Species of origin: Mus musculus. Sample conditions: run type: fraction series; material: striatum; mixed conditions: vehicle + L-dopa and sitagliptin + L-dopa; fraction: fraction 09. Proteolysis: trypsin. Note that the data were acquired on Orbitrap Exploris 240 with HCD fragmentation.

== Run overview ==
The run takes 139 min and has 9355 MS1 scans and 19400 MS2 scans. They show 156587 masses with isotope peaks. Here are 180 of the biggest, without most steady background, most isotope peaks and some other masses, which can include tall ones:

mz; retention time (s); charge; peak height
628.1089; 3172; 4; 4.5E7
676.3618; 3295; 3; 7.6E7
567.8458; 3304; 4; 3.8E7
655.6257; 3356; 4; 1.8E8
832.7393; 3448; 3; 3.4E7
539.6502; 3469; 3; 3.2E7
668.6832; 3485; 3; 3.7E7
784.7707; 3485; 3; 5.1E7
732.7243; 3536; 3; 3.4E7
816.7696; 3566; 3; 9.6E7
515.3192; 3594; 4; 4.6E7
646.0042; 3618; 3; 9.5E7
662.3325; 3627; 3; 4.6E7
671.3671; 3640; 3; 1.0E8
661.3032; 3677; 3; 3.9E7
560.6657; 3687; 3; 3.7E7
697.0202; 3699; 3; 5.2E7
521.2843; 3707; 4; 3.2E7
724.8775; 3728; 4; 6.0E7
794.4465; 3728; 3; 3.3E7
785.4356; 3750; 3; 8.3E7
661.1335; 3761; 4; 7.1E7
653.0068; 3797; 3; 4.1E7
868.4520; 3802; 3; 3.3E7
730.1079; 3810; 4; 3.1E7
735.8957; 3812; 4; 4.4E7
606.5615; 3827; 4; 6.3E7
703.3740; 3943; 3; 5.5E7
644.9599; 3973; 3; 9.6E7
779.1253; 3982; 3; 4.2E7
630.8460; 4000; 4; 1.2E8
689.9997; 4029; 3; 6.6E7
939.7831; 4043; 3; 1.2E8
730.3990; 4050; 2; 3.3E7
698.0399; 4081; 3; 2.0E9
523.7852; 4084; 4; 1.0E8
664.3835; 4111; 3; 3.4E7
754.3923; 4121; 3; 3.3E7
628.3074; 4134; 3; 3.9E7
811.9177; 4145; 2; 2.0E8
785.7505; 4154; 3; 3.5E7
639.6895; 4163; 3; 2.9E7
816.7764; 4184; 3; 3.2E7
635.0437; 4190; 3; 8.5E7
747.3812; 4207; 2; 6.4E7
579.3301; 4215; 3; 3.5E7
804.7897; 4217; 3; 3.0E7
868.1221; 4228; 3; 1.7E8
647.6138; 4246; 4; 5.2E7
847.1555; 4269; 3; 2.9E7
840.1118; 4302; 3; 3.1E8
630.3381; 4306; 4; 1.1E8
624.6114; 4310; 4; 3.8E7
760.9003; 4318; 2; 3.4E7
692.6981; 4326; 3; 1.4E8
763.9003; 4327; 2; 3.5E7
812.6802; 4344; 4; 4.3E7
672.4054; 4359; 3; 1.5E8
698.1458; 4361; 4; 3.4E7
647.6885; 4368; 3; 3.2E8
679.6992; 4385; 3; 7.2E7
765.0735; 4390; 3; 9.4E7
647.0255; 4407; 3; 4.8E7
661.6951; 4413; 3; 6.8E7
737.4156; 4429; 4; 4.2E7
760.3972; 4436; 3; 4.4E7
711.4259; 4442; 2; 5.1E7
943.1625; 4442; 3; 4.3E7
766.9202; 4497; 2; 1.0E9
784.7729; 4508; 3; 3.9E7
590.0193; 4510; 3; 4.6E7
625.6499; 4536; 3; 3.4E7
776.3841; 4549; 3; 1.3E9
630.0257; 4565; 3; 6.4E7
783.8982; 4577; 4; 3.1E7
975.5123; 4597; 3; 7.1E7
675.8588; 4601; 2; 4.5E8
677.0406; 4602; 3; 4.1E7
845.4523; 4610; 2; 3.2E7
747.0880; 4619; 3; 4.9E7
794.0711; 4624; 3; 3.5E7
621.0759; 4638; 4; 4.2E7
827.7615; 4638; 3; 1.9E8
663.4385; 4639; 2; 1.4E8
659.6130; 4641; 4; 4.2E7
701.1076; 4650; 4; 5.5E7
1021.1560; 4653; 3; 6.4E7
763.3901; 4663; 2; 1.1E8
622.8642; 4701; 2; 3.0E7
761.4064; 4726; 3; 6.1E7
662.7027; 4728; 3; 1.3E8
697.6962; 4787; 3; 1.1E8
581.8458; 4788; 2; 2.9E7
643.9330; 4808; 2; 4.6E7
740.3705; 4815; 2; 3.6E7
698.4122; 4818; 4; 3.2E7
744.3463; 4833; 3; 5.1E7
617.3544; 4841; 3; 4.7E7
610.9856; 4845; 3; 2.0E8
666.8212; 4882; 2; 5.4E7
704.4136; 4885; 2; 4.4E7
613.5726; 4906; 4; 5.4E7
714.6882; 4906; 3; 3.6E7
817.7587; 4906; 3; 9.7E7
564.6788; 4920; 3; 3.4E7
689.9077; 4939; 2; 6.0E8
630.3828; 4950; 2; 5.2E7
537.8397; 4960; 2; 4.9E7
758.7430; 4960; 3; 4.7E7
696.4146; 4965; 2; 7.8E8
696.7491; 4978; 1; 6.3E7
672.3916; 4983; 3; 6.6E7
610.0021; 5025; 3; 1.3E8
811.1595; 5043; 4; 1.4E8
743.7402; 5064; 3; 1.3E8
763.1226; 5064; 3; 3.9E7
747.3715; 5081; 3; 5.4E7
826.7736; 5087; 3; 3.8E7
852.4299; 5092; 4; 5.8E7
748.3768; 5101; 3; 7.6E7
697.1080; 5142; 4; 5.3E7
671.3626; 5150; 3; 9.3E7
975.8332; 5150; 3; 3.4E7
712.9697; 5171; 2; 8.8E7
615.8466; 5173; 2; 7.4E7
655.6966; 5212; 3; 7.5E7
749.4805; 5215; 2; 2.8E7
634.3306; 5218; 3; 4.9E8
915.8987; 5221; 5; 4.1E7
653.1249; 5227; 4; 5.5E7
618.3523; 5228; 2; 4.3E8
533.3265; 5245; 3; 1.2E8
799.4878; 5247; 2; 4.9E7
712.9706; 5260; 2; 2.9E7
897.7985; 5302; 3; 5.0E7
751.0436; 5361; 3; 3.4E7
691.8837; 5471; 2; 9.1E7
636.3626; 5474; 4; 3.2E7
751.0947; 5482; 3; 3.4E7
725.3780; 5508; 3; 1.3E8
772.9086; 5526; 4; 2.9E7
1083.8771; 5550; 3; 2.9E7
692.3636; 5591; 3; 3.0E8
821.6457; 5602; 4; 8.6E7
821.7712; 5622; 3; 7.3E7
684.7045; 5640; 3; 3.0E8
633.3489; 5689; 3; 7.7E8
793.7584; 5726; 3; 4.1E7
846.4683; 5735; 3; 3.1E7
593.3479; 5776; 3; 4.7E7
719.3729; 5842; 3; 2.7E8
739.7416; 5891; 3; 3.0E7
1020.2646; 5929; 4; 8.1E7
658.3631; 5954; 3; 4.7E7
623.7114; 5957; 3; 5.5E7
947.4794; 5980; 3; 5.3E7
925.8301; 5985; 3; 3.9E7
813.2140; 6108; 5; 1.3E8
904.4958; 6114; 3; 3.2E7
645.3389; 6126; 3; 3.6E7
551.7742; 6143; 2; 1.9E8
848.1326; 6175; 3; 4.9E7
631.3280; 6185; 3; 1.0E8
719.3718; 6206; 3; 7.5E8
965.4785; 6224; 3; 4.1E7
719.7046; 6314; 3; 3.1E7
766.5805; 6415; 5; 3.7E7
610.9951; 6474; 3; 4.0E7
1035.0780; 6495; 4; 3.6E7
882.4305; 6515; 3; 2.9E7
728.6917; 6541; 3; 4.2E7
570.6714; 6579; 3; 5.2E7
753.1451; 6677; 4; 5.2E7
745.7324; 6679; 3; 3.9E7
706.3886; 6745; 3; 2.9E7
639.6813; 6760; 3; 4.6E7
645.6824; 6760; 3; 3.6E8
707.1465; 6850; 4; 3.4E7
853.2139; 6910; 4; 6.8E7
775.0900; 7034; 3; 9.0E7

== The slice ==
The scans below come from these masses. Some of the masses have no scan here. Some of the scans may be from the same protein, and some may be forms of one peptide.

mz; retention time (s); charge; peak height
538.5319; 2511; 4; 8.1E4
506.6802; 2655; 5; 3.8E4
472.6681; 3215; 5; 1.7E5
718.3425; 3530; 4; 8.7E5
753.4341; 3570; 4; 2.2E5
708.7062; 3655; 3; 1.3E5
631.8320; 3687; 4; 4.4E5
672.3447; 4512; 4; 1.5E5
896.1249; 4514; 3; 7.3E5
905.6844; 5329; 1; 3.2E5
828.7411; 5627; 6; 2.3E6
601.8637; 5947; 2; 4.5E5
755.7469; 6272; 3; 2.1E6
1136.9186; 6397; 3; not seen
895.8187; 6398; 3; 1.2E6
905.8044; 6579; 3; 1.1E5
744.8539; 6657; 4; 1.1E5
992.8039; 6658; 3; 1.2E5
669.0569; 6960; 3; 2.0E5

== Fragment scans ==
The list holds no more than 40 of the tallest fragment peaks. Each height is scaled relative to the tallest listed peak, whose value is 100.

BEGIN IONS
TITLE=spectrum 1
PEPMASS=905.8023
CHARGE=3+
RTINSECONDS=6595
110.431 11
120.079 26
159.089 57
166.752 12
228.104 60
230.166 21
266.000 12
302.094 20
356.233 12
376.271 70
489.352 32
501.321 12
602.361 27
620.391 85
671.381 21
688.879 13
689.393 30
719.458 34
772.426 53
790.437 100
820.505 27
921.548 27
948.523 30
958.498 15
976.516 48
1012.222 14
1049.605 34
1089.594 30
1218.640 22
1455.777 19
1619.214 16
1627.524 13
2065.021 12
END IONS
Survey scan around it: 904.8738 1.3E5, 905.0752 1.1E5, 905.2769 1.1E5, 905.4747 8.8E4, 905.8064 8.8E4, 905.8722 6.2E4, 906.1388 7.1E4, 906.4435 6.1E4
Marked peaks:
376.271,y(1)
489.352,y(2)
620.391,y(3)
719.458,y(4)
820.505,y(5)
921.548,y(6)
1049.605,y(8)
501.321,b(3)
602.361,b(4)
689.393,b(5)
790.437,b(6)
976.516,b(7)
1089.594,b(8)
1218.640,b(9)
671.381,b(5)-H2O
772.426,b(6)-H2O
958.498,b(7)-H2O
948.523,a(7)
302.094,int(DEG)
120.079,F immonium
159.089,W immonium
230.166,intact tag
Interpretation: (tmt)-LSATSTWLEDEGFGATTVMLK(tmt) 99%
Protein: Hypoxia up-regulated protein 1 (Hyou1, Q9JKR6)

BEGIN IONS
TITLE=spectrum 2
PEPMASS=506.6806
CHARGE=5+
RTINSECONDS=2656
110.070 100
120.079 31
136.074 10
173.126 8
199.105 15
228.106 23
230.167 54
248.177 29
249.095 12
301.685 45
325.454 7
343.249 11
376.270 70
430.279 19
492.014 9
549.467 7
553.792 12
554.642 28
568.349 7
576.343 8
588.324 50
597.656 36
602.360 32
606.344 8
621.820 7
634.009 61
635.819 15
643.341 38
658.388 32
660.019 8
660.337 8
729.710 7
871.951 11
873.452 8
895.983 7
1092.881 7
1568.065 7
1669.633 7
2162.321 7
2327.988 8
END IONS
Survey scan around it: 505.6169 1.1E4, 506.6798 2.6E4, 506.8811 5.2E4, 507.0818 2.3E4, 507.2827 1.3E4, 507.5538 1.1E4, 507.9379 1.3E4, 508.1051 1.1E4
Marked peaks:
376.270,y(1)
602.360,y(3)
301.685,y(3)²⁺
729.710,y(14)³⁺
343.249,b(1)
430.279,b(2)
658.388,b(4)
554.642,b(10)³⁺
895.983,b(11)²⁺
597.656,b(11)³⁺
643.341,b(12)³⁺
110.070,H immonium
120.079,F immonium
230.167,intact tag
Interpretation: (tmt)-ISLDFNNK(tmt)RDEHPEK(tmt) 80%; alternatively something unlisted 20%
Protein: Diacylglycerol kinase delta (Dgkd, E9PUQ8), if the peptide is right

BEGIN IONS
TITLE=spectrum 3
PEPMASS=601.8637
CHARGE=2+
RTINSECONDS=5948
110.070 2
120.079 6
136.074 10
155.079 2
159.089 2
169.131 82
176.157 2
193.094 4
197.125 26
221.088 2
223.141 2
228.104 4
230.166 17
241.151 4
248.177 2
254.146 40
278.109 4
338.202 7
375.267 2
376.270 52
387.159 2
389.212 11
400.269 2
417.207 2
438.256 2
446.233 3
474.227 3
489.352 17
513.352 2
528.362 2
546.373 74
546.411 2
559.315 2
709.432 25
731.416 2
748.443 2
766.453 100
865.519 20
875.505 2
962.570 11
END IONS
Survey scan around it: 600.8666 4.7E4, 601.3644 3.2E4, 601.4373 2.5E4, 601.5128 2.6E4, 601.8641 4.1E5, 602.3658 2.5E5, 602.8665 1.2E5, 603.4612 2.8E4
Marked peaks: no assignments
Interpretation: unassigned

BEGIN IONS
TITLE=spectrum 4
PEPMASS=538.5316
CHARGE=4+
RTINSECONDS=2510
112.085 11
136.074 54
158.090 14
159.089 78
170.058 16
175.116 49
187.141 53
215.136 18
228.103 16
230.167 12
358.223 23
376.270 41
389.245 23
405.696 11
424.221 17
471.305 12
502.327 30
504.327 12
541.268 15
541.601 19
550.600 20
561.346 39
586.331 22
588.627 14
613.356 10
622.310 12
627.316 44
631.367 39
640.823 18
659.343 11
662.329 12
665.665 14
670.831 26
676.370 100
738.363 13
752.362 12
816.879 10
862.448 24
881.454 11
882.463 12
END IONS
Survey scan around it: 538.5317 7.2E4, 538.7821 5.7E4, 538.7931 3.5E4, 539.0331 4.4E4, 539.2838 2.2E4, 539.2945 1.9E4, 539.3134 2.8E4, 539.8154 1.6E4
Marked peaks:
175.116,y(1)
389.245,y(3)
502.327,y(4)
631.367,y(5)
881.454,y(7)
640.823,y(10)²⁺
622.310,y(15)³⁺
358.223,b(2)
471.305,b(3)
586.331,b(4)
424.221,b(9)³⁺
550.600,b(12)³⁺
158.090,y(1)-NH3
613.356,y(5)-H2O
627.316,b(9)-NH3²⁺
670.831,b(10)-NH3²⁺
752.362,b(11)-NH3²⁺
816.879,b(12)-NH3²⁺
187.141,int(LT-CO)
215.136,int(LT)
112.085,R-NH3 immonium
136.074,Y immonium
230.167,intact tag
882.463,y(7)+i
Interpretation: (tmt)-GALDREQRDSYELTLR 99%
Protein: Protocadherin 7 (Pcdh7, A0A0A6YY83)

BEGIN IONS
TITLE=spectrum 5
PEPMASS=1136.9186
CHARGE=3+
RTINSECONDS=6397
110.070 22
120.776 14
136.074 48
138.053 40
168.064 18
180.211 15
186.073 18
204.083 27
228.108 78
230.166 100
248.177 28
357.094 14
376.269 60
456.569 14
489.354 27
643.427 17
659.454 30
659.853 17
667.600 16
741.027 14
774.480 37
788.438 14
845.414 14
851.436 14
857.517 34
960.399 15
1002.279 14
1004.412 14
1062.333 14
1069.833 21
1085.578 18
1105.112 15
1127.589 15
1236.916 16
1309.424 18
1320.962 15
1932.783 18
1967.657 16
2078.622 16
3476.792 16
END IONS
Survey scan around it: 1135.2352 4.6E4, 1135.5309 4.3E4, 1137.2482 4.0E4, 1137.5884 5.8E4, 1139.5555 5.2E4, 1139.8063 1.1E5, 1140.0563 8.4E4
Marked peaks: no assignments
Interpretation: no peptide assigned

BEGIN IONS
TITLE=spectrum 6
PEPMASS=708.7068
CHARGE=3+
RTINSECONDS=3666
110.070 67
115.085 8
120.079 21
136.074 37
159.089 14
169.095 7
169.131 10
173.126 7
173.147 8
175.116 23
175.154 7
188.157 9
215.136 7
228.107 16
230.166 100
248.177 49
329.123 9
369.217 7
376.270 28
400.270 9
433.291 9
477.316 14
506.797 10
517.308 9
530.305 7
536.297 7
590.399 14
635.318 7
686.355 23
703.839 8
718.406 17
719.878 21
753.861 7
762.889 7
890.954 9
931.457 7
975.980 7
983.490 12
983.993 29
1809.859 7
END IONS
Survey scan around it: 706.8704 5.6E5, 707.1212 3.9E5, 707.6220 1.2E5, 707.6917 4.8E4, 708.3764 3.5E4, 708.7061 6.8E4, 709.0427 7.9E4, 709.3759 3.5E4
Marked peaks:
376.270,y(1)
477.316,y(2)
590.399,y(3)
719.878,y(10)²⁺
890.954,y(13)²⁺
686.355,b(4)
120.079,F immonium
230.166,intact tag
Interpretation: (tmt)-NVQDFERASEEITK(tmt) 90%
Protein: Cysteine protease ATG4C (Atg4c, Q811C2)

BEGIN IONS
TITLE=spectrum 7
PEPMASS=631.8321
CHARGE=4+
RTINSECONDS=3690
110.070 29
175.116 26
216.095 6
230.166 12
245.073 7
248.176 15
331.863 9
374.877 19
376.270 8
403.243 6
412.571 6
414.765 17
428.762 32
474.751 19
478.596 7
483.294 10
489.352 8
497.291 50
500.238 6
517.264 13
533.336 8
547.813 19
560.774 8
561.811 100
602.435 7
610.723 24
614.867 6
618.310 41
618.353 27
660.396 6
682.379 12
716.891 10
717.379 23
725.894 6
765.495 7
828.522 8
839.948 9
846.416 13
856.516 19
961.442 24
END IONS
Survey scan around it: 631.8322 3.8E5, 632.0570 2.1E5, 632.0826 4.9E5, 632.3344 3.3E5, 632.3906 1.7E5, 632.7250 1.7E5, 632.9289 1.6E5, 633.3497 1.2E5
Marked peaks:
376.270,y(1)
474.751,b(6)²⁺
560.774,b(8)²⁺
Interpretation: (tmt)-NFRVSDGDWIC(cam)PDK(tmt)K(tmt) 55%; alternatively (tmt)-TLQEEHVTVAQLREEAERR via the M+1 peak 5%; alternatively something unlisted 40%
More than one peptide fits the precursor and some of the fragments.
Protein: Zinc finger Ran-binding domain-containing protein 2 (Zranb2, Q9R020), if the peptide is right

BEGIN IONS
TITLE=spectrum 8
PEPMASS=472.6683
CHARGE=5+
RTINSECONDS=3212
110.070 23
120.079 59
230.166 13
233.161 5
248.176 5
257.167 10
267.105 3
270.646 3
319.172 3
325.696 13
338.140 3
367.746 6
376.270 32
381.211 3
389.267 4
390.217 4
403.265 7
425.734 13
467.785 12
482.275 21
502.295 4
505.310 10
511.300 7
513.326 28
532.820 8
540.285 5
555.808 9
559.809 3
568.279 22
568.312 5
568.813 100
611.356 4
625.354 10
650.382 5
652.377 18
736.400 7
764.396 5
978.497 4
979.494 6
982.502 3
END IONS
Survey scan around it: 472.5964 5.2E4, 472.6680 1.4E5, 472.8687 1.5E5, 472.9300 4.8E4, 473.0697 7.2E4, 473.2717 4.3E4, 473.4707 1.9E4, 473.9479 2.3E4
Marked peaks:
376.270,y(1)
513.326,y(2)
257.167,y(2)²⁺
650.382,y(3)
325.696,y(3)²⁺
390.217,y(4)²⁺
425.734,y(5)²⁺
482.275,y(6)²⁺
555.808,y(7)²⁺
367.746,b(2)²⁺
403.265,b(3)²⁺
467.785,b(4)²⁺
511.300,b(5)²⁺
568.813,b(6)²⁺
625.354,b(7)²⁺
381.211,y(4)-H2O²⁺
502.295,b(5)-H2O²⁺
559.809,b(6)-H2O²⁺
267.105,int(EH)
338.140,int(AEH)
110.070,H immonium
120.079,F immonium
230.166,intact tag
Interpretation: (tmt)-FK(tmt)AESDLFLAEHHK(tmt) 99%
Protein: Lipopolysaccharide-responsive and beige-like anchor protein (Lrba, Q9ESE1)

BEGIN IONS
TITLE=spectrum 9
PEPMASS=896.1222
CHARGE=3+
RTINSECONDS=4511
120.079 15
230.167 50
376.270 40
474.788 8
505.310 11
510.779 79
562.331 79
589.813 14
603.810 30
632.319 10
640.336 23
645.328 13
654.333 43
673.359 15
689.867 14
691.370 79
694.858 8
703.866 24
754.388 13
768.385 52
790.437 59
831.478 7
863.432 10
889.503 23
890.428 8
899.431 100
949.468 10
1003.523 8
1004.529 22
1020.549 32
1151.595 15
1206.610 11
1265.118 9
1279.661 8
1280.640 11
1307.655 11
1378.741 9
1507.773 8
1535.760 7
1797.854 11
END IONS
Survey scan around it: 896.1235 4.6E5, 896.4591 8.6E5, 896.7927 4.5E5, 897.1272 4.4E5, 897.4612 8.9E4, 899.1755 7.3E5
Marked peaks:
376.270,y(1)
505.310,y(2)
562.331,y(3)
691.370,y(4)
790.437,y(5)
889.503,y(6)
1004.529,y(7)
1151.595,y(8)
1280.640,y(9)
1020.549,b(7)
510.779,b(7)²⁺
1206.610,b(9)
603.810,b(9)²⁺
1307.655,b(10)
654.333,b(10)²⁺
703.866,b(11)²⁺
1535.760,b(12)
768.385,b(12)²⁺
1797.854,b(14)
899.431,b(14)²⁺
673.359,y(4)-H2O
831.478,b(5)-NH3
1003.523,b(7)-NH3
645.328,b(10)-H2O²⁺
694.858,b(11)-H2O²⁺
890.428,b(14)-H2O²⁺
1279.661,a(10)
1507.773,a(12)
120.079,F immonium
230.167,intact tag
Interpretation: (tmt)-YLRSVGDGETVEFDVVEGEK(tmt) 99%
Protein: Y-box-binding protein 1 (Ybx1, P62960) (or a close relative)

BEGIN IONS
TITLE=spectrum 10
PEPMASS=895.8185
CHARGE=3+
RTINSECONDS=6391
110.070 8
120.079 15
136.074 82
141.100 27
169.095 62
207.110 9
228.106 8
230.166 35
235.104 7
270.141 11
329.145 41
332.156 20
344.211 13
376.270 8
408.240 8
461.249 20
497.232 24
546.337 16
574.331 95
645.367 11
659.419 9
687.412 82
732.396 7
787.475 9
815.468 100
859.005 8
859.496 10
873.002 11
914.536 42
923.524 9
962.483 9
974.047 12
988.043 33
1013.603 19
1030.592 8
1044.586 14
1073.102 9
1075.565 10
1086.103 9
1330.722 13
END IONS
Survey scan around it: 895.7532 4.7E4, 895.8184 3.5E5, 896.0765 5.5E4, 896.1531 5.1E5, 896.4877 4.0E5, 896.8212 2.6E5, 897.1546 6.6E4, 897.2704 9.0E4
Marked peaks:
329.145,y(2)
497.232,y(4)
461.249,b(3)
574.331,b(4)
687.412,b(5)
815.468,b(6)
914.536,b(7)
1013.603,b(8)
1330.722,b(11)
873.002,b(13)²⁺
923.524,b(14)²⁺
988.043,b(15)²⁺
1044.586,b(16)²⁺
1086.103,b(17)-H2O²⁺
546.337,a(4)
659.419,a(5)
787.475,a(6)
141.100,int(PA-CO)
169.095,int(PA)
207.110,int(AY-CO)
235.104,int(AY)
270.141,int(TPA)
332.156,int(PAY)
645.367,int(GK(tmt)TE)
120.079,F immonium
136.074,Y immonium
230.166,intact tag
Interpretation: (tmt)-SGSLIQVVTTDGK(tmt)TELTPAYF 99%
Protein: Dihydropteridine reductase (Qdpr, Q8BVI4)

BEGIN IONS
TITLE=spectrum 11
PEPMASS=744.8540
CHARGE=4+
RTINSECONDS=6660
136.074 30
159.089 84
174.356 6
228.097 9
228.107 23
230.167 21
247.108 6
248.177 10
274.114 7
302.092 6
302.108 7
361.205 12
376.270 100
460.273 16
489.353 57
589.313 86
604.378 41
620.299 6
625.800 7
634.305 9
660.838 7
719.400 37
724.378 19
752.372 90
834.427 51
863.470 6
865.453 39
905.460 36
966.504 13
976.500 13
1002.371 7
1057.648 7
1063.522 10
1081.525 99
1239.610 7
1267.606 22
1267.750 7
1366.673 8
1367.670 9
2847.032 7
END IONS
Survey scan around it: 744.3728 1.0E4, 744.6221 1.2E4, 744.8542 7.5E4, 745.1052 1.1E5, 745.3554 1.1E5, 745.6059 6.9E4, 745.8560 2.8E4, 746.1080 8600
Marked peaks:
376.270,y(1)
489.353,y(2)
604.378,y(3)
719.400,y(4)
834.427,y(5)
905.460,y(6)
976.500,y(7)
361.205,b(1)
460.273,b(2)
589.313,b(3)
752.372,b(4)
865.453,b(5)
966.504,b(6)
1081.525,b(7)
1267.606,b(8)
1366.673,b(9)
1063.522,b(7)-H2O
724.378,a(4)
1239.610,a(8)
247.108,int(VM(ox))
274.114,int(DW-CO)
302.092,int(ADD)
302.108,int(DW)
136.074,Y immonium
159.089,W immonium
230.167,intact tag
1367.670,b(9)+i
Interpretation: (tmt)-MVEYLTDWVM(ox)GTSNQAADDDIK(tmt) 99%
Protein: Neurofibromin (Nf1, Q04690)

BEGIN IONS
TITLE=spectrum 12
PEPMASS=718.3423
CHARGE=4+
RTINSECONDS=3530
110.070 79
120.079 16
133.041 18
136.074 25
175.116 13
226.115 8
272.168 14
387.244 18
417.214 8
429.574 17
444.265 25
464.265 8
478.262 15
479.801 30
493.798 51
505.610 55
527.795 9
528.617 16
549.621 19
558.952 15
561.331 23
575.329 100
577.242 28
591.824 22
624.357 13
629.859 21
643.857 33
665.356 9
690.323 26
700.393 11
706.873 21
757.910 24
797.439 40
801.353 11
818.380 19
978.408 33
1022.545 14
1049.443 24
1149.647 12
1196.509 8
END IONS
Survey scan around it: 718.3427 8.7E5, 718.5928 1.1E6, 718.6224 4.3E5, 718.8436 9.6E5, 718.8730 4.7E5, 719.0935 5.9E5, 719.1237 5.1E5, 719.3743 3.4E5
Marked peaks:
175.116,y(1)
417.214,y(3)
577.242,y(4)
690.323,y(5)
818.380,y(6)
978.408,y(7)
1049.443,y(8)
1196.509,y(9)
387.244,b(3)²⁺
444.265,b(4)²⁺
493.798,b(5)²⁺
1149.647,b(6)
575.329,b(6)²⁺
643.857,b(7)²⁺
429.574,b(7)³⁺
700.393,b(8)²⁺
757.910,b(9)²⁺
505.610,b(9)³⁺
558.952,b(10)³⁺
801.353,y(6)-NH3
110.070,H immonium
120.079,F immonium
133.041,C(cam) immonium
136.074,Y immonium
Interpretation: (tmt)-AK(tmt)DNVYHLDC(cam)FAC(cam)QLC(cam)NQR 99%
Protein: LIM domain only protein 3 (Lmo3, Q8BZL8)

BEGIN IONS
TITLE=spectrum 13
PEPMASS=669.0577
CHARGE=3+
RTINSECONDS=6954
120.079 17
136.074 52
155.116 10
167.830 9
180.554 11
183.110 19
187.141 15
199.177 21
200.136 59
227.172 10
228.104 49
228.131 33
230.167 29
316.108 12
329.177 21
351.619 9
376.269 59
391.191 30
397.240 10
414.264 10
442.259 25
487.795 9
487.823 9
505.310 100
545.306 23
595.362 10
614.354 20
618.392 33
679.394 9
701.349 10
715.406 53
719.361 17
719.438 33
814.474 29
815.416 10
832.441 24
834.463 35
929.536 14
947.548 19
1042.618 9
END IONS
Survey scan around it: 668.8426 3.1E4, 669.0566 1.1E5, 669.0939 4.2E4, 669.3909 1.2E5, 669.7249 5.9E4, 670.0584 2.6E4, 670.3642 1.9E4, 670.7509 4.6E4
Marked peaks:
376.269,y(1)
505.310,y(2)
618.392,y(3)
719.438,y(4)
834.463,y(5)
947.548,y(6)
228.131,b(2)
391.191,b(3)
719.361,b(6)
832.441,b(7)
929.536,y(6)-H2O
1042.618,y(7)-H2O
701.349,b(6)-H2O
815.416,b(7)-NH3
200.136,a(2)
199.177,int(LI-CO)
227.172,int(LI)
329.177,int(LSQ)
442.259,int(LSQL)
136.074,Y immonium
230.167,intact tag
Interpretation: NLYLSQLIILDTLEK(tmt) 99%
Protein: Neurofibromin (Nf1, Q04690)

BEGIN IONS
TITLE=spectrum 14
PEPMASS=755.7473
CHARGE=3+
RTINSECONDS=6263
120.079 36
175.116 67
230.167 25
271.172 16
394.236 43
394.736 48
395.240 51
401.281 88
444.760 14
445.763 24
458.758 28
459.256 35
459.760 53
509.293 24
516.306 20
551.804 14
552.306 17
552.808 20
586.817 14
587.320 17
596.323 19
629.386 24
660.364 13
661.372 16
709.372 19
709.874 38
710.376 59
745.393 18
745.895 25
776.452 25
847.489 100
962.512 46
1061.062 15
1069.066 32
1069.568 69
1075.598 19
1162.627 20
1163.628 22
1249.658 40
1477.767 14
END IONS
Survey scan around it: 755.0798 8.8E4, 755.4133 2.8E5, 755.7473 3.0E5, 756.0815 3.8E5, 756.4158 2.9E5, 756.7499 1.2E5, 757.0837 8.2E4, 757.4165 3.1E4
Marked peaks:
175.116,y(1)
962.512,b(7)
1075.598,b(8)
271.172,y(2)-NH3
586.817,b(10)-NH3²⁺
120.079,F immonium
587.320,b(10)-NH3²⁺+i
Interpretation: (tmt)-GVGFDRTLGGLEM(ox)ELRLR via the M+1 peak 35%; alternatively (tmt)-VLHMEQLPPRTRFGAGAR 5%; alternatively something unlisted 60%
More than one peptide fits the precursor and some of the fragments.
Protein: Hypoxia up-regulated protein 1 (Hyou1, Q9JKR6), if the peptide is right

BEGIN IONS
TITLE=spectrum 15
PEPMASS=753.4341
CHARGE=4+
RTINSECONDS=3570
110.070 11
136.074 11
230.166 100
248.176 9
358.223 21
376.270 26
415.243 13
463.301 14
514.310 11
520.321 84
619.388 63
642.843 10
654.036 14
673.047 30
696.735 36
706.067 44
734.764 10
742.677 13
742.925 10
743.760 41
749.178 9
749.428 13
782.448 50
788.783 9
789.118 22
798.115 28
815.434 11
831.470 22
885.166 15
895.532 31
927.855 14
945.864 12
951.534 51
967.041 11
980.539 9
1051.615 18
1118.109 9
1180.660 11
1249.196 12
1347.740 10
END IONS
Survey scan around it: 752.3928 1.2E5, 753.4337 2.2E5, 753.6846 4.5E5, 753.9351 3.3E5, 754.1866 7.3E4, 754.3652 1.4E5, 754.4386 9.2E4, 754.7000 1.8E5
Marked peaks:
376.270,y(1)
463.301,y(2)
520.321,y(3)
619.388,y(4)
782.448,y(5)
895.532,y(6)
1051.615,y(8)
1180.660,y(9)
1249.196,y(17)²⁺
885.166,y(19)³⁺
358.223,b(1)
415.243,b(2)
514.310,b(3)
815.434,b(6)
654.036,b(12)³⁺
673.047,b(13)³⁺
706.067,b(14)³⁺
743.760,b(15)³⁺
798.115,b(16)³⁺
749.178,precursor-NH3⁴⁺
136.074,Y immonium
230.166,intact tag
749.428,precursor-NH3⁴⁺+i
Interpretation: (tmt)-QGVTEAAEK(tmt)TK(tmt)EGVLYVGSK(tmt) 99%
Protein: Beta-synuclein (Sncb, Q91ZZ3)

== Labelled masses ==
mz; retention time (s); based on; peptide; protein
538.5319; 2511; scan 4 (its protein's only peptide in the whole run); (tmt)-GALDREQRDSYELTLR; Pcdh7 (rests on one peptide)
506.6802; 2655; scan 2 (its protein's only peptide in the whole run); (tmt)-ISLDFNNK(tmt)RDEHPEK(tmt) (uncertain); Dgkd, if the peptide is right (rests on one peptide)
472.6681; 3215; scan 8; (tmt)-FK(tmt)AESDLFLAEHHK(tmt); Lrba
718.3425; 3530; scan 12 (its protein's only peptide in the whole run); (tmt)-AK(tmt)DNVYHLDC(cam)FAC(cam)QLC(cam)NQR; Lmo3 (rests on one peptide)
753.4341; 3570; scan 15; (tmt)-QGVTEAAEK(tmt)TK(tmt)EGVLYVGSK(tmt); Sncb
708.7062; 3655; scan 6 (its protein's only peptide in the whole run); (tmt)-NVQDFERASEEITK(tmt); Atg4c (rests on one peptide)
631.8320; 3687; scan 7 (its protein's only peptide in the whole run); (tmt)-NFRVSDGDWIC(cam)PDK(tmt)K(tmt) (uncertain); Zranb2, if the peptide is right (rests on one peptide)
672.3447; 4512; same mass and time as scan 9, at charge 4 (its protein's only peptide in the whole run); (tmt)-YLRSVGDGETVEFDVVEGEK(tmt); Ybx1 (or a close relative) (rests on one peptide)
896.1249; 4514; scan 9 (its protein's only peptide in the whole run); (tmt)-YLRSVGDGETVEFDVVEGEK(tmt); Ybx1 (or a close relative) (rests on one peptide)
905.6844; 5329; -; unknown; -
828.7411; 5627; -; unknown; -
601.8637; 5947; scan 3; unknown; -
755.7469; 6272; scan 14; (tmt)-GVGFDRTLGGLEM(ox)ELRLR via the M+1 peak (only a guess); Hyou1, if the peptide is right
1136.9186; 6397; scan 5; unknown; -
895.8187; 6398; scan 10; (tmt)-SGSLIQVVTTDGK(tmt)TELTPAYF; Qdpr
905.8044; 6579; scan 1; (tmt)-LSATSTWLEDEGFGATTVMLK(tmt); Hyou1
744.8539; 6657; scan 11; (tmt)-MVEYLTDWVM(ox)GTSNQAADDDIK(tmt); Nf1
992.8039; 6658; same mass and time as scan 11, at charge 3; (tmt)-MVEYLTDWVM(ox)GTSNQAADDDIK(tmt); Nf1
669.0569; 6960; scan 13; NLYLSQLIILDTLEK(tmt); Nf1

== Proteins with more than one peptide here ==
- Scans 11 and 13: 2 peptides of Neurofibromin (Nf1, Q04690). These scans cover residues 78-92 and 1043-1064 of its 2841 residues.